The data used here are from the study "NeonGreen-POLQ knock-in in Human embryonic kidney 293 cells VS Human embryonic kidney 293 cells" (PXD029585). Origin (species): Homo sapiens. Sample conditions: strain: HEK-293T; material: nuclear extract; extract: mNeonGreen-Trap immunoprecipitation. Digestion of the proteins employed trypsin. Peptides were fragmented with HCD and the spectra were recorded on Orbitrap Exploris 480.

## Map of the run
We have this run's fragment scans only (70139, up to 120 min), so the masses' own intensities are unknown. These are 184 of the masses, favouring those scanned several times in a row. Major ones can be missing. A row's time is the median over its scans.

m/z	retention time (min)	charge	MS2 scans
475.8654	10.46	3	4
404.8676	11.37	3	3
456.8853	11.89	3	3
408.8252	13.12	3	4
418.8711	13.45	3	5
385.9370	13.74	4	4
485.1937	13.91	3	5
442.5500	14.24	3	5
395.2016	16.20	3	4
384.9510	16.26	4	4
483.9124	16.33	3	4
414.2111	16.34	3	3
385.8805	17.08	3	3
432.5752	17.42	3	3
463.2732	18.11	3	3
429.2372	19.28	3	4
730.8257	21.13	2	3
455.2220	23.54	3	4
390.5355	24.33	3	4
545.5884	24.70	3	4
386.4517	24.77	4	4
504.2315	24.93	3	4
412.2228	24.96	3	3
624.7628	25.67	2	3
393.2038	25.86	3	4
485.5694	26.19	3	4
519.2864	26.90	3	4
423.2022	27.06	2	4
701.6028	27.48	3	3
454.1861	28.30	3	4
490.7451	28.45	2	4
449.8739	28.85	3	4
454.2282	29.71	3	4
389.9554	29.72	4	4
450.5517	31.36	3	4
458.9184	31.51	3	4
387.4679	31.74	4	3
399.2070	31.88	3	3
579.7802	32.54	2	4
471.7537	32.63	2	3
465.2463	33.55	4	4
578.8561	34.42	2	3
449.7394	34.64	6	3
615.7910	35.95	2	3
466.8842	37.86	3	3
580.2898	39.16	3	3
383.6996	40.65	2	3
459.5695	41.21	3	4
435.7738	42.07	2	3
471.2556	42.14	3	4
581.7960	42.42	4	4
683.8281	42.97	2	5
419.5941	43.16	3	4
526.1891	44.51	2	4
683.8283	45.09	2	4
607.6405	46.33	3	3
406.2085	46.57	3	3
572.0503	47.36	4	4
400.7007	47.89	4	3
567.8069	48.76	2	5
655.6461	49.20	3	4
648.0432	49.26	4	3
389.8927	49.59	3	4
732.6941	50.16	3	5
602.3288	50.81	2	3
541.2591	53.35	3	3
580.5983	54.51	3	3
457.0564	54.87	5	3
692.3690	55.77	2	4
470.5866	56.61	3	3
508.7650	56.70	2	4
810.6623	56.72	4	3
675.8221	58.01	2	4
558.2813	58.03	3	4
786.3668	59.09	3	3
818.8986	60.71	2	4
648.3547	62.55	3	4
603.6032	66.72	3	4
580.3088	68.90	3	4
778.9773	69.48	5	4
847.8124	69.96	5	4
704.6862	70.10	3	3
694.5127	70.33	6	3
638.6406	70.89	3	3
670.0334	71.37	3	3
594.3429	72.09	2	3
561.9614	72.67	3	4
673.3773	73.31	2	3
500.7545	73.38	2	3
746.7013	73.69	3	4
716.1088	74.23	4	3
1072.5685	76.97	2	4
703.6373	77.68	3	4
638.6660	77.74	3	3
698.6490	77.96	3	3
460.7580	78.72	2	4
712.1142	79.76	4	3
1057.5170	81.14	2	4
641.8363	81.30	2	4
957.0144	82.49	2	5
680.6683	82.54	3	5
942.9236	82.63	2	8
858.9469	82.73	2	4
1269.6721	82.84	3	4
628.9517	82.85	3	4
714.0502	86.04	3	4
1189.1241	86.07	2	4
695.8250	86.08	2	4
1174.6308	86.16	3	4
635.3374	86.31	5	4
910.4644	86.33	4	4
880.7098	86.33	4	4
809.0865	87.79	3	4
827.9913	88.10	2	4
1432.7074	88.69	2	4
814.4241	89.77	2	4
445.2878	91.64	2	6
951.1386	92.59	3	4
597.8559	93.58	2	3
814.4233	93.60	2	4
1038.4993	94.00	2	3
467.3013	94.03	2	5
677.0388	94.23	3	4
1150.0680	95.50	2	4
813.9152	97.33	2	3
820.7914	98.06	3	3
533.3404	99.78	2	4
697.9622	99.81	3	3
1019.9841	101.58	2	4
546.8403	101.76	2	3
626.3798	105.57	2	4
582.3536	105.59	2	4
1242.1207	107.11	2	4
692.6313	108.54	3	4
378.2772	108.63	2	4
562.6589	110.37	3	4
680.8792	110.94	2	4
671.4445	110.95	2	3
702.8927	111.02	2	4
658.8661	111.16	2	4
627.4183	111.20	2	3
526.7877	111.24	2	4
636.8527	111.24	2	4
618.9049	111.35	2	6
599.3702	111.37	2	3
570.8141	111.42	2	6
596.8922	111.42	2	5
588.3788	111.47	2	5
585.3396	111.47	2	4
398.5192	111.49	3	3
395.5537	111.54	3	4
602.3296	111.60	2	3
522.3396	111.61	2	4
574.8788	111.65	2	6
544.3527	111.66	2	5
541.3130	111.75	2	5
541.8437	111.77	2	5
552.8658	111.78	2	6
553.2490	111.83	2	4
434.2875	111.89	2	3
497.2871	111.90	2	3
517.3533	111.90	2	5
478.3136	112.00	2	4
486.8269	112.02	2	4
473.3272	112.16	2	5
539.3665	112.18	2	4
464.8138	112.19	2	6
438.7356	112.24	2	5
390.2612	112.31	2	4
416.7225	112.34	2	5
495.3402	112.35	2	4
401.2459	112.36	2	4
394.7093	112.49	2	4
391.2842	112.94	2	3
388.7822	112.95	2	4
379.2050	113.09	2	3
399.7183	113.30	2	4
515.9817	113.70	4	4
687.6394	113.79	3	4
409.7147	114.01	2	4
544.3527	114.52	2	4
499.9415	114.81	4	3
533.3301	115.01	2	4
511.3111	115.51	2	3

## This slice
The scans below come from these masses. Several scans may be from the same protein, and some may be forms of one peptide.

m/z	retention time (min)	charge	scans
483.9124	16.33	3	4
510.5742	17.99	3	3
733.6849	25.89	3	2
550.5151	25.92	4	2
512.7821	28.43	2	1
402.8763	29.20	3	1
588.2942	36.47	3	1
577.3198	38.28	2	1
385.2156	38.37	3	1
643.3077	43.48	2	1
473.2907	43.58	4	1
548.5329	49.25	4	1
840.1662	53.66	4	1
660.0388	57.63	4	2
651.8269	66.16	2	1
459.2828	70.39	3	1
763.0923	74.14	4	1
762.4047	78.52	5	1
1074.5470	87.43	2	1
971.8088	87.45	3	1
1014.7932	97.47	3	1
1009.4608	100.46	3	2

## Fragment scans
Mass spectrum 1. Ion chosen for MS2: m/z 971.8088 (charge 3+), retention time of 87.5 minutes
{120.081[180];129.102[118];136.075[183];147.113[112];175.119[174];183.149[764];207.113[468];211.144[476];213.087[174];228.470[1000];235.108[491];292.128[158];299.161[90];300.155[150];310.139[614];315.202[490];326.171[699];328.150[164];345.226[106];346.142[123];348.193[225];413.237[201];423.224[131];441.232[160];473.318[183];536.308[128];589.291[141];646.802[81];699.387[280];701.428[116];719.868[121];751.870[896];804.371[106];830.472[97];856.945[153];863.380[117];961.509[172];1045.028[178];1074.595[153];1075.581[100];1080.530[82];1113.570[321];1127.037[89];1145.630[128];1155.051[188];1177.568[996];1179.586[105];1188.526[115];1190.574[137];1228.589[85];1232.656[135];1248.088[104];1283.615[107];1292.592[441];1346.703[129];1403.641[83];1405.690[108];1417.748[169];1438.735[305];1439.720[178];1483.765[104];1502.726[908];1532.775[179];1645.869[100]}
Explained peaks: 175.119 (y1 +R), 345.226 (y3 +GL), 473.318 (y4 +K), 701.428 (y6 +LD), 830.472 (y7 +E), 961.509 (y8 +M), 1074.595 (y9 +L), 1145.630 (y10 +A), 1232.656 (y11 +S), 1346.703 (y12 +N), 1417.748 (y13 +A), 1532.775 (y14 +D), 1645.869 (y15 +L), 1045.028 (y19^2), 1155.051 (y21^2 +GY), 1190.574 (y22^2 +A), 1248.088 (y23^2 +D), 1283.615 (y24^2 +A), 235.108 (b2 +SF), 348.193 (b3 +L), 207.113 (a2), 292.128 (AGY internal), 300.155 (LAD internal), 120.081 (imm(F)), 136.075 (imm(Y))
Matches:
1. SFLADAGYGEQELDANSALMELDKGLR - 0.90
Protein: Integrator complex subunit 7 (INTS7, Q9NVH2)
Further peaks fit a co-eluting peptide: ETPLPIDPSM(ox)FPTWPAK [z=2] - 147.113 (y1), 315.202 (y3), 328.150 (b3), 441.232 (b4), 1177.568 (y10), 1292.592 (y11), 1502.726 (y13)

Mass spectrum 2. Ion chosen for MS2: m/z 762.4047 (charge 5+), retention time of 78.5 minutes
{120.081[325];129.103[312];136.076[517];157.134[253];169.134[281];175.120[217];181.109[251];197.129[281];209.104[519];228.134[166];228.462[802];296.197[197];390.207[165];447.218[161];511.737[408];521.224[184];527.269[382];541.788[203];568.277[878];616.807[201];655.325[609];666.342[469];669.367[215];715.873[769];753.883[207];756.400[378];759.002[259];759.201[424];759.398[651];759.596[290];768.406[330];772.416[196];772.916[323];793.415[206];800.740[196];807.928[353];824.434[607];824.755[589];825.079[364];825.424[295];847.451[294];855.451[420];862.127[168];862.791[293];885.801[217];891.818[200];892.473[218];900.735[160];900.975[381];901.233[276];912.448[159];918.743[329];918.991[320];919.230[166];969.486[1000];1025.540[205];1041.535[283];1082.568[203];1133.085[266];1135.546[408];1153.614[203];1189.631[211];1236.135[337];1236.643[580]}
Explained peaks: 175.120 (y1 +R), 390.207 (y3 +NT), 527.269 (y4 +H), 655.325 (y5 +Q), 768.406 (y6 +I), 855.451 (y7 +S), 969.486 (y8 +N), 1082.568 (y9 +I), 541.788 (y9^2), 1153.614 (y10 +A), 669.367 (y12^2 +IA), 1133.085 (y22^2), 1189.631 (y23^2 +I), 793.415 (y23^3), 891.818 (y26^3 +PVV), 209.104 (b2 +HA), 447.218 (b8^2), 511.737 (b9^2 +E), 1135.546 (b10 +I), 568.277 (b10^2), 616.807 (b11^2 +P), 666.342 (b12^2 +V), 715.873 (b13^2 +V), 772.416 (b14^2 +I), 807.928 (b15^2 +A), 800.740 (b23^3), 1236.135 (b24^2 +A), 824.434 (b24^3), 862.127 (b25^3 +I), 885.801 (b26^3 +A), 181.109 (a2), 759.002 (parent-NH3^5), 169.134 (PV-CO internal), 197.129 (PV internal), 228.134 (IN internal), 296.197 (PVV internal), 759.201 (parent-NH3^5+i), 759.398 (parent-NH3^5+2i), 759.596 (parent-NH3^5+3i), 772.916 (b14^2+i), 1236.643 (b24^2+i)
Matches:
1. HAVDGRQEEIPVVIAASEDRLGGAIAAINSIQHNTR - 0.99
Protein: Glycosyltransferase 8 domain-containing protein 1 (GLT8D1, Q68CQ7)

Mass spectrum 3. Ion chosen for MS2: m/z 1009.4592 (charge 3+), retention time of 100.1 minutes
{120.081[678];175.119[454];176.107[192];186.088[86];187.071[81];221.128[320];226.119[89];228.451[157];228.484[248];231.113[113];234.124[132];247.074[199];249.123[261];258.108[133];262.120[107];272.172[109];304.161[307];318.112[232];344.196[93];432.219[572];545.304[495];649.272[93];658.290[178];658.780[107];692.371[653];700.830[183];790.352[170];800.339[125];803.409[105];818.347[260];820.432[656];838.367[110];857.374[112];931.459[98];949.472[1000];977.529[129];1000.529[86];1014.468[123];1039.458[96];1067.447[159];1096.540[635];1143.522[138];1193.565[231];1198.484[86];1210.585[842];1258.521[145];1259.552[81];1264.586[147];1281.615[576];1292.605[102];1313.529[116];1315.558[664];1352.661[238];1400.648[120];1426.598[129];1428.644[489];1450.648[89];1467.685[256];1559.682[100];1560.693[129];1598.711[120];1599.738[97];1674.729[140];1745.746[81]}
Explained peaks: 175.119 (y1 +R), 304.161 (y2 +E), 432.219 (y3 +Q), 545.304 (y4 +L), 692.371 (y5 +F), 820.432 (y6 +Q), 949.472 (y7 +E), 1096.540 (y8 +F), 1210.585 (y9 +N), 1281.615 (y10 +A), 1352.661 (y11 +A), 1467.685 (y12 +D), 1598.711 (y13 +M), 249.123 (b2 +FT), 818.347 (b7), 1014.468 (b9 +PV), 1143.522 (b10 +E), 1315.558 (b12 +DG), 658.290 (b12^2), 1428.644 (b13 +I), 1559.682 (b14 +M), 1674.729 (b15 +D), 1745.746 (b16 +A), 1039.458 (b19^2 +ANF), 803.409 (y6-NH3), 931.459 (y7-H2O), 1193.565 (y9-NH3), 1264.586 (y10-NH3), 1450.648 (y12-NH3), 231.113 (b2-H2O), 344.196 (b3-H2O), 800.339 (b7-H2O), 649.272 (b12-H2O^2), 221.128 (a2), 790.352 (a7), 1400.648 (a13), 186.088 (AN internal), 187.071 (DA internal), 234.124 (NF-CO internal), 247.074 (MD internal), 258.108 (EQ internal), 262.120 (NF internal), 318.112 (MDA internal), 120.081 (imm(F)), 1560.693 (b14+i)
Matches:
1. FTLDCTHPVEDGIMDAANFEQFLQER - 0.99
Protein: Large ribosomal subunit protein eL22 (RPL22, P35268)

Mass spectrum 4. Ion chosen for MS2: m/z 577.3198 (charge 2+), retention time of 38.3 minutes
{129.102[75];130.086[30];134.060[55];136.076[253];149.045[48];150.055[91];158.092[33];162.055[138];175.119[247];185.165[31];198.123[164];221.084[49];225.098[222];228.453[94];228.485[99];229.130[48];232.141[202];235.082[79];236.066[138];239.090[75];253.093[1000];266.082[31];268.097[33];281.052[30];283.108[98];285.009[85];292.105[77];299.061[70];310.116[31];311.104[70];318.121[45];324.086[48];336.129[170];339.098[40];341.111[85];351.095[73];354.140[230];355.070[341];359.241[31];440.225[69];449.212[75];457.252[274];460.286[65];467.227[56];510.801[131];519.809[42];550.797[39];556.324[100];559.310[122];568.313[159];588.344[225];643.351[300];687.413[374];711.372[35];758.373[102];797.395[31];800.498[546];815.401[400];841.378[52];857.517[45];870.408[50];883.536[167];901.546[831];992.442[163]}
Explained peaks: 175.119 (y1 +R), 359.241 (y3 +IA), 460.286 (y4 +T), 588.344 (y5 +Q), 687.413 (y6 +V), 800.498 (y7 +L), 901.546 (y8 +T), 519.809 (y9^2 +H), 253.093 (b2 +DH), 354.140 (b3 +T), 467.227 (b4 +L), 158.092 (y1-NH3), 229.130 (y2-NH3), 883.536 (y8-H2O), 510.801 (y9-H2O^2), 235.082 (b2-H2O), 336.129 (b3-H2O), 449.212 (b4-H2O), 225.098 (a2), 568.313 (parent-H2O^2)
Matches:
1. DHTLVQTIAR - 0.99
Protein: Ribosomal RNA processing protein 1 homolog B (RRP1B, Q14684)

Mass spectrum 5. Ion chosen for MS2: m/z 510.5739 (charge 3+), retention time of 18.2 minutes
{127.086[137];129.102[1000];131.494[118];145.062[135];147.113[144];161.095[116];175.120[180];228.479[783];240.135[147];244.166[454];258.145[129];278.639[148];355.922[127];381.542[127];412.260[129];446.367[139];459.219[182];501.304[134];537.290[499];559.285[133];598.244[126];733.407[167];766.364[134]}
Explained peaks: 147.113 (y1 +K), 244.166 (y2 +P), 412.260 (y4 +PA), 559.285 (y5 +M(ox)), 145.062 (b2 +GS), 459.219 (b5 +EKG), 278.639 (b6^2 +P), 129.102 (y1-H2O)
Matches:
1. GSEKGPPNGM(ox)M(ox)PAPK - 0.99
Protein: E3 SUMO-protein ligase CBX4 (CBX4, O00257)

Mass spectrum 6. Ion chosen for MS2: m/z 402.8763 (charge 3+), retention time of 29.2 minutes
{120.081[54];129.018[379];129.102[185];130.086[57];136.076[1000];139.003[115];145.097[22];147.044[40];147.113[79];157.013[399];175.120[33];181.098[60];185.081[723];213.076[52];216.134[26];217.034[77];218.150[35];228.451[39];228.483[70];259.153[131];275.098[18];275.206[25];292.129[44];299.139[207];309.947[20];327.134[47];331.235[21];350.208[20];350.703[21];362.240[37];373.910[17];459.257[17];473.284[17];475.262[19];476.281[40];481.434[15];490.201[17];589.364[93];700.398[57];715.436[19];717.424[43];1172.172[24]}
Explained peaks: 147.113 (y1 +K), 275.206 (y2 +K), 362.240 (y3 +S), 476.281 (y4 +N), 589.364 (y5 +L), 717.424 (y6 +Q), 327.134 (b2 +YY), 490.201 (b3 +Y), 129.102 (y1-H2O), 130.086 (y1-NH3), 459.257 (y4-NH3), 700.398 (y6-NH3), 350.208 (y6-H2O^2), 350.703 (y6-NH3^2), 299.139 (a2), 136.076 (imm(Y))
Matches:
1. YYYQLNSKK - 0.99
Protein: E3 SUMO-protein ligase CBX4 (CBX4, O00257)

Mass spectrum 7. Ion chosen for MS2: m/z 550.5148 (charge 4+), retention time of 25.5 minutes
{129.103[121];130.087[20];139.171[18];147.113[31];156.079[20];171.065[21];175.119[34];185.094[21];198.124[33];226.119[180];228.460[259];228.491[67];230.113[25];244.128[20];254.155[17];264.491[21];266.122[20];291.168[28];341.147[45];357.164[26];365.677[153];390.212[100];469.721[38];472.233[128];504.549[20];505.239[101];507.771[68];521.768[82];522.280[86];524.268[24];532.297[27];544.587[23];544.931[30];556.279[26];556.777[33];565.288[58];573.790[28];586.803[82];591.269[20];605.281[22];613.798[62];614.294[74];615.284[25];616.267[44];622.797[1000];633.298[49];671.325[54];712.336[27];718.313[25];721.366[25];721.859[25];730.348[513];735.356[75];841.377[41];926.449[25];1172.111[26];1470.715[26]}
Explained peaks: 175.119 (y1 +R), 390.212 (y4 +AGS), 505.239 (y5 +D), 633.298 (y6 +Q), 730.348 (y7 +P), 365.677 (y7^2), 472.233 (b8^2), 521.768 (b9^2 +V), 565.288 (b10^2 +S), 622.797 (b11^2 +D), 671.325 (b12^2 +P), 735.356 (b13^2 +Q), 615.284 (y6-H2O), 616.267 (y6-NH3), 712.336 (y7-H2O), 357.164 (y7-NH3^2), 841.377 (y8-NH3), 469.721 (y9-NH3^2), 926.449 (b8-NH3), 556.279 (b10-H2O^2), 556.777 (b10-NH3^2), 613.798 (b11-H2O^2), 614.294 (b11-NH3^2), 198.124 (PQ-CO internal), 226.119 (PQ internal), 244.128 (VSG internal), 341.147 (DPQ internal)
Matches:
1. RREEEVSGVSDPQPQDAGSR - 0.99
Protein: E3 SUMO-protein ligase CBX4 (CBX4, O00257)

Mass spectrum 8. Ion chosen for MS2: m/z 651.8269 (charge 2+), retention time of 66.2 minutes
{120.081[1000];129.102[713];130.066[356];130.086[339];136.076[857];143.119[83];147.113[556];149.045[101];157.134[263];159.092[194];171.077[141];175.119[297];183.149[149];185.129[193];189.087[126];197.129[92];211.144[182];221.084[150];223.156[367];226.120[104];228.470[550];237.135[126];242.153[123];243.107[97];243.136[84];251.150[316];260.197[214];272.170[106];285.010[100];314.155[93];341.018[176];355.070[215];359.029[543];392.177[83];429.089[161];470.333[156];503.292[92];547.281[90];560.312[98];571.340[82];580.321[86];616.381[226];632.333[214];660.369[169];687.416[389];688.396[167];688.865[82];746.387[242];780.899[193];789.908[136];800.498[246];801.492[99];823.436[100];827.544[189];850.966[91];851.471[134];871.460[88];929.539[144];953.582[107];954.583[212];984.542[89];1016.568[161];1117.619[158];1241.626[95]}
Explained peaks: none made
Matches: no confident match
Some peaks fit a peptide that may have been co-isolated: ALTSEIALLQSR [z=2] - 175.119 (y1), 185.129 (b2), 503.292 (y4), 616.381 (y5), 687.416 (y6), 800.498 (y7), 929.539 (y8), 1016.568 (y9), 1117.619 (y10)

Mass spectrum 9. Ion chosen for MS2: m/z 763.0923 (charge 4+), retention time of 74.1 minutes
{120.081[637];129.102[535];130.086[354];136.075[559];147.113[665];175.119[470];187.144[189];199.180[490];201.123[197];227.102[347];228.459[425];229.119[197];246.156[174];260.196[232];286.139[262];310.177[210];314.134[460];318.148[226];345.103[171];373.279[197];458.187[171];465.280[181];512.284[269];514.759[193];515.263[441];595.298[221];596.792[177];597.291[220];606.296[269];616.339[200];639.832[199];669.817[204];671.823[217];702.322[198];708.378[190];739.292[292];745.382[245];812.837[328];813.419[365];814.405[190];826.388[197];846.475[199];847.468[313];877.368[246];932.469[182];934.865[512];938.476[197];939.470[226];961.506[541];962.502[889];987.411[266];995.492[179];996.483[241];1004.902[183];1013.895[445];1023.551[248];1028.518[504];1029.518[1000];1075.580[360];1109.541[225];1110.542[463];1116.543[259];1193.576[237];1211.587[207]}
Explained peaks: 147.113 (y1 +K), 310.177 (y2 +Y), 813.419 (y6), 1023.551 (y8 +PL), 512.284 (y8^2), 286.139 (b3 +DGL), 739.292 (b14^2), 812.837 (b15^2 +F), 877.368 (b16^2 +E), 934.865 (b17^2 +D), 1013.895 (b19^2 +TG), 129.102 (y1-H2O), 130.086 (y1-NH3), 639.832 (y11-H2O^2), 1004.902 (b19-H2O^2), 120.081 (imm(F)), 136.075 (imm(Y))
Matches:
1. DGLSDERGRDDCGTFEDTGPLLQFDYK - 0.90
Protein: Ribosomal RNA processing protein 1 homolog B (RRP1B, Q14684)

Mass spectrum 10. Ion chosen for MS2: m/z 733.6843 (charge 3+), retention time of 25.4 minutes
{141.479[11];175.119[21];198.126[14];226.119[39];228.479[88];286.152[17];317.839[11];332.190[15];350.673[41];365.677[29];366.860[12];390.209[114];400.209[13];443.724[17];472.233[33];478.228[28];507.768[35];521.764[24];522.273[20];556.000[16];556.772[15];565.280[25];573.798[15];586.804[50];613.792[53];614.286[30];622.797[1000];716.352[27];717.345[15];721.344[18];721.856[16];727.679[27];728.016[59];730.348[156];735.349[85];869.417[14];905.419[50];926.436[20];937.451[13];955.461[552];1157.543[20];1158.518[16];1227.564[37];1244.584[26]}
Same neutral mass as scan 7, in a different charge state and at about the same time. The peaks in common include scan 7's b9^2, b10^2, b11^2, b13^2, y1, y4, y7 and y7^2.
Explained peaks: 175.119 (y1 +R), 390.209 (y4 +AGS), 730.348 (y7 +PQD), 365.677 (y7^2), 955.461 (y9 +PQ), 478.228 (y9^2), 286.152 (b4^2), 350.673 (b5^2 +E), 400.209 (b6^2 +V), 443.724 (b7^2 +S), 472.233 (b8^2 +G), 521.764 (b9^2 +V), 565.280 (b10^2 +S), 1244.584 (b11 +D), 622.797 (b11^2), 735.349 (b13^2 +PQ), 905.419 (b16^2 +PQD), 937.451 (y9-H2O), 869.417 (b7-NH3), 926.436 (b8-NH3), 556.772 (b10-NH3^2), 1227.564 (b11-NH3), 613.792 (b11-H2O^2), 614.286 (b11-NH3^2), 727.679 (parent-H2O^3), 728.016 (parent-NH3^3), 226.119 (PQ internal)
Matches:
1. RREEEVSGVSDPQPQDAGSR - 0.99
Protein: E3 SUMO-protein ligase CBX4 (CBX4, O00257)

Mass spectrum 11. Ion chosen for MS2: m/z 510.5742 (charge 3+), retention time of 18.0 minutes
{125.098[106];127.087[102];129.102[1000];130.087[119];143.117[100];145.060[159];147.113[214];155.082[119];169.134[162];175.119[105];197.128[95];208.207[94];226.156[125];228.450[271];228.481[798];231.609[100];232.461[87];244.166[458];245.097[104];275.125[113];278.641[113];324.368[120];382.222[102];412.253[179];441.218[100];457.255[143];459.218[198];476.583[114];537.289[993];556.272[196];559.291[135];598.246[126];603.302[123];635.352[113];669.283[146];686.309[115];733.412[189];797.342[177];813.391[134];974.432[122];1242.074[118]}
The same precursor as scan 5 and at about the same time. The peaks in common include that scan's b2, b5, b6^2, y1, y2, y4 and y5.
Explained peaks: 147.113 (y1 +K), 244.166 (y2 +P), 412.253 (y4 +PA), 559.291 (y5 +M(ox)), 974.432 (y9), 145.060 (b2 +GS), 459.218 (b5 +EKG), 556.272 (b6 +P), 278.641 (b6^2), 129.102 (y1-H2O), 130.087 (y1-NH3), 226.156 (y2-H2O), 813.391 (y8-CH4SO)
Matches:
1. GSEKGPPNGM(ox)M(ox)PAPK - 0.99
Protein: E3 SUMO-protein ligase CBX4 (CBX4, O00257)

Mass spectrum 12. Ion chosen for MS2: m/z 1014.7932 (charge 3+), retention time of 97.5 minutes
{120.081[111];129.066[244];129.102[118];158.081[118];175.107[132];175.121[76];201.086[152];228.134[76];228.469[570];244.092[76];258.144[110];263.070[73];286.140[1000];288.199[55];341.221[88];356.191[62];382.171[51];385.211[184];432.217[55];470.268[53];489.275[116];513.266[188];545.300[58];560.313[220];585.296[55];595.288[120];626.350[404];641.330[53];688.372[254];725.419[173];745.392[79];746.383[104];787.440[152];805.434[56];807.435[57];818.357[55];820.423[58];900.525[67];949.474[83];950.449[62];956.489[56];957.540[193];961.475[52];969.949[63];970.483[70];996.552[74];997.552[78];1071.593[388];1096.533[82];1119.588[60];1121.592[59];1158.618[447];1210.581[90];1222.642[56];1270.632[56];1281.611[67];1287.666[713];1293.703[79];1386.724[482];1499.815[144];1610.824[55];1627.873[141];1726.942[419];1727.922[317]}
Against scan 3, the neutral mass is about 16.00 Da heavier. The peaks in common include scan 3's y1, y3, y4, y6, y7, y8, y9 and y10.
Explained peaks: 175.121 (y1 +R), 432.217 (y3 +QE), 545.300 (y4 +L), 820.423 (y6 +QF), 949.474 (y7 +E), 1096.533 (y8 +F), 1210.581 (y9 +N), 1281.611 (y10 +A), 950.449 (y16^2), 818.357 (b7), 120.081 (imm(F))
Matches:
1. FTLDCTHPVEDGIM(ox)DAANFEQFLQER - 0.90
Protein: Large ribosomal subunit protein eL22 (RPL22, P35268)

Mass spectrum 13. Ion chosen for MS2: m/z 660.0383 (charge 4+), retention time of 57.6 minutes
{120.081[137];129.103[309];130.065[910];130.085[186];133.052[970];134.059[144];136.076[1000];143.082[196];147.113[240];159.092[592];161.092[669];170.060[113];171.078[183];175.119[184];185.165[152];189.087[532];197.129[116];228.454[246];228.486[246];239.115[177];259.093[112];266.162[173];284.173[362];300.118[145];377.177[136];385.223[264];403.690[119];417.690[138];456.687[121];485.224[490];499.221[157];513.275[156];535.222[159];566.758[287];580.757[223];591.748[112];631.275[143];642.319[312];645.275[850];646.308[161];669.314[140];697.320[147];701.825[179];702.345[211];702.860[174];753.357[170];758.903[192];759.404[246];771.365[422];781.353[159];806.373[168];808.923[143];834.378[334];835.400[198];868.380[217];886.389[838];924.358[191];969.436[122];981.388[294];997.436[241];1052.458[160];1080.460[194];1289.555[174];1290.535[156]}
Explained peaks: none made
Matches: unknown

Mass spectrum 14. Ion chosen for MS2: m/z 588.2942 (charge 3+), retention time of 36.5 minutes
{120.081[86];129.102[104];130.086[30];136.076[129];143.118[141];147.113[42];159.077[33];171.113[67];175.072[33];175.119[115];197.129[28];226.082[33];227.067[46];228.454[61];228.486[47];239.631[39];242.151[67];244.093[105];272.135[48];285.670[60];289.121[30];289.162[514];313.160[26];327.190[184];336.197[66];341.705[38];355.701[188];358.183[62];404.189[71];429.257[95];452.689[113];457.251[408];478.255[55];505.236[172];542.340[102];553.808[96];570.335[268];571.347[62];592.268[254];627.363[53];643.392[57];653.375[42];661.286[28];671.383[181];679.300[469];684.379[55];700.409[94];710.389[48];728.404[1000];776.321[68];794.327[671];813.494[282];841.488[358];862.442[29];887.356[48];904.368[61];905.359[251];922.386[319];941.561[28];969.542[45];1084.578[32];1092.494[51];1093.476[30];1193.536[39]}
Explained peaks: 175.119 (y1 +R), 289.162 (y2 +N), 404.189 (y3 +D), 505.236 (y4 +T), 592.268 (y5 +S), 679.300 (y6 +S), 794.327 (y7 +D), 922.386 (y8 +Q), 1092.494 (y10 +GL), 1193.536 (y11 +T), 358.183 (b3 +RSN), 457.251 (b4 +V), 570.335 (b5 +L), 285.670 (b5^2), 671.383 (b6 +T), 336.197 (b6^2), 728.404 (b7 +G), 841.488 (b8 +L), 969.542 (b9 +Q), 1084.578 (b10 +D), 272.135 (y2-NH3), 661.286 (y6-H2O), 776.321 (y7-H2O), 904.368 (y8-H2O), 905.359 (y8-NH3), 452.689 (y8-H2O^2), 653.375 (b6-H2O), 327.190 (b6-H2O^2), 710.389 (b7-H2O), 355.701 (b7-H2O^2), 429.257 (a4), 542.340 (a5), 643.392 (a6), 700.409 (a7), 813.494 (a8), 143.118 (GL-CO internal), 159.077 (TG internal), 171.113 (GL internal), 175.072 (SS internal), 242.151 (LQ internal), 244.093 (QD internal)
Matches:
1. RSNVLTGLQDSSTDNR - 0.99
Protein: E3 SUMO-protein ligase CBX4 (CBX4, O00257)

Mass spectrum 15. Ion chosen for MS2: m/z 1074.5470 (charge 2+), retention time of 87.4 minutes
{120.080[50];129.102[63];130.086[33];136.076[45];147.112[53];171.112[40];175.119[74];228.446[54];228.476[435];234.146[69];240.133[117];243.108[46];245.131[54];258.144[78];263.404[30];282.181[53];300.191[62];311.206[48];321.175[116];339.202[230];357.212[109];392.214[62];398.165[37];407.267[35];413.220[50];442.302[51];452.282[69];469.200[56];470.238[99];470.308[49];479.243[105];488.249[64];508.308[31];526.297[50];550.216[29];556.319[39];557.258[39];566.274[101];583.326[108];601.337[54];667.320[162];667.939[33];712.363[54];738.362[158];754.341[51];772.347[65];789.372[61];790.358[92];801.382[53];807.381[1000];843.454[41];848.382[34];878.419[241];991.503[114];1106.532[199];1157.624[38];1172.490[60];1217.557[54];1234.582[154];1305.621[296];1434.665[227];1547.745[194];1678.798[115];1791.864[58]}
Explained peaks: 147.112 (y1 +K), 1547.745 (y12), 1678.798 (y13 +M), 1791.864 (y14 +L), 258.144 (b2 +KE), 357.212 (b3 +V), 601.337 (b5 +LM), 129.102 (y1-H2O), 130.086 (y1-NH3), 667.320 (y5-NH3), 240.133 (b2-H2O), 339.202 (b3-H2O), 452.282 (b4-H2O), 583.326 (b5-H2O), 556.319 (b9-H2O^2), 136.076 (imm(Y))
Matches:
1. KEVLMKTLWGDYYINM(ox)K - 0.90
Protein: Elongation factor-like GTPase 1 (EFL1, Q7Z2Z2)

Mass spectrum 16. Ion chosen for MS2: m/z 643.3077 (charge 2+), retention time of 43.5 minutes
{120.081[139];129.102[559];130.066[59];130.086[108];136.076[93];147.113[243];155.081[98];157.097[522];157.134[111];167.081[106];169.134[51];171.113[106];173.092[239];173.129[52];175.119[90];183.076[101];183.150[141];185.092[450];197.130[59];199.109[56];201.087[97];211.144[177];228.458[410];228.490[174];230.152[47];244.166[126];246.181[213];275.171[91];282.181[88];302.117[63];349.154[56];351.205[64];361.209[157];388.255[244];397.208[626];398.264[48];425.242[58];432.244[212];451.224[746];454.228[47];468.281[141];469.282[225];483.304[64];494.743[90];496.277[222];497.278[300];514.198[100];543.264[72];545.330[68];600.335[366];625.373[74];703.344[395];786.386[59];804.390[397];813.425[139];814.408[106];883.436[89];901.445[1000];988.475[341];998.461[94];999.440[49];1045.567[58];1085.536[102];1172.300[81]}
Explained peaks: 147.113 (y1 +K), 275.171 (y3 +GA), 388.255 (y4 +L), 600.335 (y6 +PD), 703.344 (y7 +C), 804.390 (y8 +T), 901.445 (y9 +P), 451.224 (y9^2), 988.475 (y10 +S), 494.743 (y10^2), 1085.536 (y11 +P), 543.264 (y11^2), 201.087 (b2 +EA), 129.102 (y1-H2O), 130.086 (y1-NH3), 786.386 (y8-H2O), 883.436 (y9-H2O), 183.076 (b2-H2O), 173.092 (a2), 157.097 (PS-CO internal), 167.081 (PS-H2O internal), 171.113 (LG internal), 185.092 (PS internal), 199.109 (PT internal), 302.117 (PTC internal), 454.228 (PDLGA internal), 514.198 (PTCPD internal)
Matches:
1. EAPSPTCPDLGAK - 0.99
Protein: E3 SUMO-protein ligase CBX4 (CBX4, O00257)

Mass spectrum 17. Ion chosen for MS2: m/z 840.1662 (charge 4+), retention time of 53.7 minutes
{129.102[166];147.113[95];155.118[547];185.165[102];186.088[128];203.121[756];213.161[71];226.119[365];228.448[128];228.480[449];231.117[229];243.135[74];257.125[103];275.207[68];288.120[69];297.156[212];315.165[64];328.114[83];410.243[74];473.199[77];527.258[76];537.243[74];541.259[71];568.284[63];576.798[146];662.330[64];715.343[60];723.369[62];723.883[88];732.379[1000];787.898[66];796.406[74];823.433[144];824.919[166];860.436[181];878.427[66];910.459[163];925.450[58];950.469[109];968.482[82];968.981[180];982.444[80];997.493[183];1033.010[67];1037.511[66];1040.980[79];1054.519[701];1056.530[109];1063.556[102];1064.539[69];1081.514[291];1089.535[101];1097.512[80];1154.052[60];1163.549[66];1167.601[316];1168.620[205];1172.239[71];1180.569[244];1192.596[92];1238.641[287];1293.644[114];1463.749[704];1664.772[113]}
Explained peaks: 147.113 (y1 +K), 275.207 (y2 +K), 823.433 (y8), 997.493 (y10 +SS), 1054.519 (y11 +G), 1167.601 (y12 +L), 1238.641 (y13 +A), 1463.749 (y15 +PQ), 732.379 (y15^2), 796.406 (y16^2 +Q), 824.919 (y17^2 +G), 860.436 (y18^2 +A), 968.482 (y20^2 +SE), 1033.010 (y21^2 +E), 1089.535 (y22^2 +L), 231.117 (b2 +VM), 1081.514 (b10), 541.259 (b10^2), 1180.569 (b11 +V), 1293.644 (b12 +L), 129.102 (y1-H2O), 723.369 (y15-H2O^2), 787.898 (y16-NH3^2), 527.258 (b5-H2O), 1163.549 (b11-NH3), 203.121 (a2), 185.165 (LV-CO internal), 186.088 (GQ internal), 213.161 (LV internal), 226.119 (QP internal), 243.135 (LE internal), 257.125 (AGQ internal), 288.120 (SEA internal), 297.156 (PQA internal), 315.165 (SNL internal), 410.243 (PQAL internal), 968.981 (y20^2+i)
Matches:
1. VMSNLVEHNGVLESEAGQPQALGSSGTCSSLKK - 0.99
Protein: Ribosomal RNA processing protein 1 homolog B (RRP1B, Q14684)

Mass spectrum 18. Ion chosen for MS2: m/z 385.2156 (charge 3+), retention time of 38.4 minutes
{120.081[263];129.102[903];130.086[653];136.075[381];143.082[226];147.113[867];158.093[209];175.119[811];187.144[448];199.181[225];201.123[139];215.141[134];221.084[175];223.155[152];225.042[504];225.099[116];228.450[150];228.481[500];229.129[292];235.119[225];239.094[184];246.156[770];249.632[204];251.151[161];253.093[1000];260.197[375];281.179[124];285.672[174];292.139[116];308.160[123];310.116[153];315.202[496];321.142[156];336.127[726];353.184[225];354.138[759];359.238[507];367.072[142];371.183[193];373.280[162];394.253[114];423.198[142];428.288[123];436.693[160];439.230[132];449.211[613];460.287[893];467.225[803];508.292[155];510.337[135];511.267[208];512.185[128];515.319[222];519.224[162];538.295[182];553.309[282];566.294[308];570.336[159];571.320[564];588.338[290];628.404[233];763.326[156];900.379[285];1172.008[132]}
The same neutral mass as scan 4, in a different charge state and at about the same time. Shared peaks include scan 4's b2, b3, b4, y1, y3 and y4.
Explained peaks: 175.119 (y1 +R), 246.156 (y2 +A), 359.238 (y3 +I), 460.287 (y4 +T), 253.093 (b2 +DH), 354.138 (b3 +T), 467.225 (b4 +L), 566.294 (b5 +V), 158.093 (y1-NH3), 229.129 (y2-NH3), 570.336 (y5-H2O), 571.320 (y5-NH3), 285.672 (y5-H2O^2), 336.127 (b3-H2O), 449.211 (b4-H2O), 225.099 (a2), 439.230 (a4), 538.295 (a5), 187.144 (TL-CO internal), 215.141 (TL internal)
Matches:
1. DHTLVQTIAR - 0.99
Protein: Ribosomal RNA processing protein 1 homolog B (RRP1B, Q14684)

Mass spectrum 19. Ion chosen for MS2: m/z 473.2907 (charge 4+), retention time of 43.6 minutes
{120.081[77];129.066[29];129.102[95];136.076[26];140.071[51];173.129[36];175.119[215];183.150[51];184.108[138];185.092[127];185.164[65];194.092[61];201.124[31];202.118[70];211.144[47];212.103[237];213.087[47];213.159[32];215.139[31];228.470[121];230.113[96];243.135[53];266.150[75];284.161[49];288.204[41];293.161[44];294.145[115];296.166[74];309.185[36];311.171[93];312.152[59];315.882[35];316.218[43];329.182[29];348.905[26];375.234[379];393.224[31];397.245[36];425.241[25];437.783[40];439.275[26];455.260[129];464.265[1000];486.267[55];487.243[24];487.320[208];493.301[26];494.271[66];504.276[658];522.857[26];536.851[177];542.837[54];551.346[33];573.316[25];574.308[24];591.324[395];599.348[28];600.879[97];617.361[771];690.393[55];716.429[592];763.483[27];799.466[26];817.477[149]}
Explained peaks: 175.119 (y1 +R), 393.224 (y3 +FA), 494.271 (y4 +T), 591.324 (y5 +P), 296.166 (y5^2), 690.393 (y6 +V), 439.275 (b4), 437.783 (b8^2), 487.320 (b9^2 +V), 536.851 (b10^2 +V), 600.879 (b11^2 +Q), 573.316 (y5-H2O), 120.081 (imm(F))
Matches:
1. RGPKPKPLVVQVPTFAR - 0.99
Protein: E3 SUMO-protein ligase CBX4 (CBX4, O00257)
Further peaks fit a co-eluting peptide: QTVLESIR [z=2] - 230.113 (b2), 288.204 (y2), 329.182 (b3), 375.234 (y3), 504.276 (y4), 617.361 (y5), 716.429 (y6), 817.477 (y7)

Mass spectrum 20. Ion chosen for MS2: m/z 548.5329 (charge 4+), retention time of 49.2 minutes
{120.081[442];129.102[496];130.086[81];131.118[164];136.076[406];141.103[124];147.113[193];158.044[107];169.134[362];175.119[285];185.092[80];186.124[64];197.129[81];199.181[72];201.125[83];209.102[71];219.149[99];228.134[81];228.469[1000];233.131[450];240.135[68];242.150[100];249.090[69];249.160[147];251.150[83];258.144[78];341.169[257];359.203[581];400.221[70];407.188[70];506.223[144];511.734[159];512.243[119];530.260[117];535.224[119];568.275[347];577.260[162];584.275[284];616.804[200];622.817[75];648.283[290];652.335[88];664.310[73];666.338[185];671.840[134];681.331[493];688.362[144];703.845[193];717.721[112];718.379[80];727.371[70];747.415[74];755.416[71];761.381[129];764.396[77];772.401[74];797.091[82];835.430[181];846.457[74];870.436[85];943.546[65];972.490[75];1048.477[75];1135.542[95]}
Compared with scan 2, this peptide measures about 1616.88 Da lighter. The peaks in common include scan 2's b2, b9^2, b10, b10^2, b11^2, b12^2, b14^2 and y1.
Explained peaks: 175.119 (y1 +R), 506.223 (y4 +SED), 577.260 (y5 +A), 648.283 (y6 +A), 761.381 (y7 +I), 209.102 (b2 +HA), 511.734 (b9^2), 1135.542 (b10 +I), 568.275 (b10^2), 616.804 (b11^2 +P), 666.338 (b12^2 +V), 772.401 (b14^2 +VI)
Matches:
1. HAVDGRQEEIPVVIAASEDR - 0.99
Protein: Glycosyltransferase 8 domain-containing protein 1 (GLT8D1, Q68CQ7)

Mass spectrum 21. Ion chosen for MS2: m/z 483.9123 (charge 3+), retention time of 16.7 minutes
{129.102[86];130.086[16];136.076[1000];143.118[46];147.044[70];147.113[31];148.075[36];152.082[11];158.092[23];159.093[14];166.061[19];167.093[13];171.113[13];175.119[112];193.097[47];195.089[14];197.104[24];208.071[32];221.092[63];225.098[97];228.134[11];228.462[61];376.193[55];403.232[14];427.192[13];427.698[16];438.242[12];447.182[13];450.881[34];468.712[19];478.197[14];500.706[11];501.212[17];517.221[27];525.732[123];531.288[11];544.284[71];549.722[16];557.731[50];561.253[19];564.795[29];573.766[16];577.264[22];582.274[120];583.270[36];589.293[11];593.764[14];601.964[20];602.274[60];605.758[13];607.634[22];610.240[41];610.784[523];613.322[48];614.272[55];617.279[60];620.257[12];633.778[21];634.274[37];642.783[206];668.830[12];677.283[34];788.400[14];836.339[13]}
Explained peaks: 147.113 (y1 +K), 403.232 (y5), 531.288 (y6 +Q), 788.400 (y8 +WA), 564.795 (y11^2 +PDK), 613.322 (y12^2 +P), 225.098 (b2 +SH), 129.102 (y1-H2O), 130.086 (y1-NH3), 197.104 (a2), 159.093 (imm(W))
Matches:
1. SHPPDKWAQGAGAK - 0.90
Protein: E3 SUMO-protein ligase CBX4 (CBX4, O00257)

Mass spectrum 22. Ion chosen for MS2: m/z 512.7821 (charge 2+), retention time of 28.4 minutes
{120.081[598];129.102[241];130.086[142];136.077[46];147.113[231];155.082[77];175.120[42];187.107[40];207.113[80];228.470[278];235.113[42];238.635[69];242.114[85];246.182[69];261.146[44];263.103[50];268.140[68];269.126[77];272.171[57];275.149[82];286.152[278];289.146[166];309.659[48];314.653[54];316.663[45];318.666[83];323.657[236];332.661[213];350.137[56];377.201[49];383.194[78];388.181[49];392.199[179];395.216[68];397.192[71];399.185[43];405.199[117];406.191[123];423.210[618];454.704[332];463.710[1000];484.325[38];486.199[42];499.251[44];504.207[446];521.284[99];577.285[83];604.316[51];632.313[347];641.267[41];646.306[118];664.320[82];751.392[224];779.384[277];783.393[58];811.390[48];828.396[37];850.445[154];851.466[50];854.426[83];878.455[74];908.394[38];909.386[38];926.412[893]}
Explained peaks: 147.113 (y1 +K), 246.182 (y2 +V), 632.313 (b5), 316.663 (b5^2), 779.384 (b6 +F), 878.455 (b7 +V), 129.102 (y1-H2O), 130.086 (y1-NH3), 850.445 (y7-H2O), 751.392 (a6), 120.081 (imm(F)), 136.077 (imm(Y))
Matches:
1. RYSPQFVK - 0.80
2. something else - 0.20
Protein: Glycosyltransferase 8 domain-containing protein 1 (GLT8D1, Q68CQ7), if the peptide is right

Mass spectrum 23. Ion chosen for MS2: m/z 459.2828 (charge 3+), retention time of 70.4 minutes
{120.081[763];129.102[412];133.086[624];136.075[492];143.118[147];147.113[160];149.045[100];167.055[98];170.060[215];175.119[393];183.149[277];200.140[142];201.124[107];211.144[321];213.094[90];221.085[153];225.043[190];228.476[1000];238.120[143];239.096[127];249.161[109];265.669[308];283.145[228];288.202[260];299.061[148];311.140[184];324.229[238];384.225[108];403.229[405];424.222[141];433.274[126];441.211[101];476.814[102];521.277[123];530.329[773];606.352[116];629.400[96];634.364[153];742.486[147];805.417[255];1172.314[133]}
Explained peaks: 147.113 (y1 +K), 433.274 (y4 +SAK), 530.329 (y5 +P), 265.669 (y5^2), 629.400 (y6 +V), 742.486 (y7 +L), 476.814 (y9^2 +PI), 311.140 (b2 +FY), 424.222 (b3 +L), 521.277 (b4 +P), 634.364 (b5 +I), 129.102 (y1-H2O), 283.145 (a2), 324.229 (LPI internal), 384.225 (PSAK internal), 120.081 (imm(F)), 136.075 (imm(Y))
Matches:
1. FYLPILVPSAKK - 0.99
Protein: Glycosyltransferase 8 domain-containing protein 1 (GLT8D1, Q68CQ7)

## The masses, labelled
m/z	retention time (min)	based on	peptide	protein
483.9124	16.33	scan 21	SHPPDKWAQGAGAK	CBX4
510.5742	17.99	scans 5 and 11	GSEKGPPNGM(ox)M(ox)PAPK	CBX4
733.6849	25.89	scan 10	RREEEVSGVSDPQPQDAGSR	CBX4
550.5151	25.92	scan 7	RREEEVSGVSDPQPQDAGSR	CBX4
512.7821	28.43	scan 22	RYSPQFVK (uncertain)	GLT8D1, if the peptide is right
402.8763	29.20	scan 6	YYYQLNSKK	CBX4
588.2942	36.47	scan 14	RSNVLTGLQDSSTDNR	CBX4
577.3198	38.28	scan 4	DHTLVQTIAR	RRP1B
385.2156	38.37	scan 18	DHTLVQTIAR	RRP1B
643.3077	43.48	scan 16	EAPSPTCPDLGAK	CBX4
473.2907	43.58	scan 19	RGPKPKPLVVQVPTFAR	CBX4
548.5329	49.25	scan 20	HAVDGRQEEIPVVIAASEDR	GLT8D1
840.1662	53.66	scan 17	VMSNLVEHNGVLESEAGQPQALGSSGTCSSLKK	RRP1B
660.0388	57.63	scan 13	unlabelled	-
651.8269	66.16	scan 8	unlabelled	-
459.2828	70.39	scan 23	FYLPILVPSAKK	GLT8D1
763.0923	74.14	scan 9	DGLSDERGRDDCGTFEDTGPLLQFDYK	RRP1B
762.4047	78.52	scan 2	HAVDGRQEEIPVVIAASEDRLGGAIAAINSIQHNTR	GLT8D1
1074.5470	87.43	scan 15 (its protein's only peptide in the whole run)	KEVLMKTLWGDYYINM(ox)K	EFL1 (rests on one peptide)
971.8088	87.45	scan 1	SFLADAGYGEQELDANSALMELDKGLR	INTS7
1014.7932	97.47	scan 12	FTLDCTHPVEDGIM(ox)DAANFEQFLQER	RPL22
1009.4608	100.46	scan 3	FTLDCTHPVEDGIMDAANFEQFLQER	RPL22

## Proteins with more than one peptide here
- Scans 2, 20 and 23: 3 peptides of Glycosyltransferase 8 domain-containing protein 1 (GLT8D1, Q68CQ7). These scans cover residues 57-92 and 155-166 of its 371 residues. Scan 22 may belong here too.
- Scans 4, 9, 17 and 18: 3 peptides of Ribosomal RNA processing protein 1 homolog B (RRP1B, Q14684). These scans cover residues 205-214, 275-301 and 601-633 of its 758 residues.
- Scans 5, 6, 7, 10, 11, 14, 16, 19 and 21: 7 peptides of E3 SUMO-protein ligase CBX4 (CBX4, O00257). These scans cover residues 72-104, 150-158, 179-205, 224-238 and 327-346 of its 560 residues.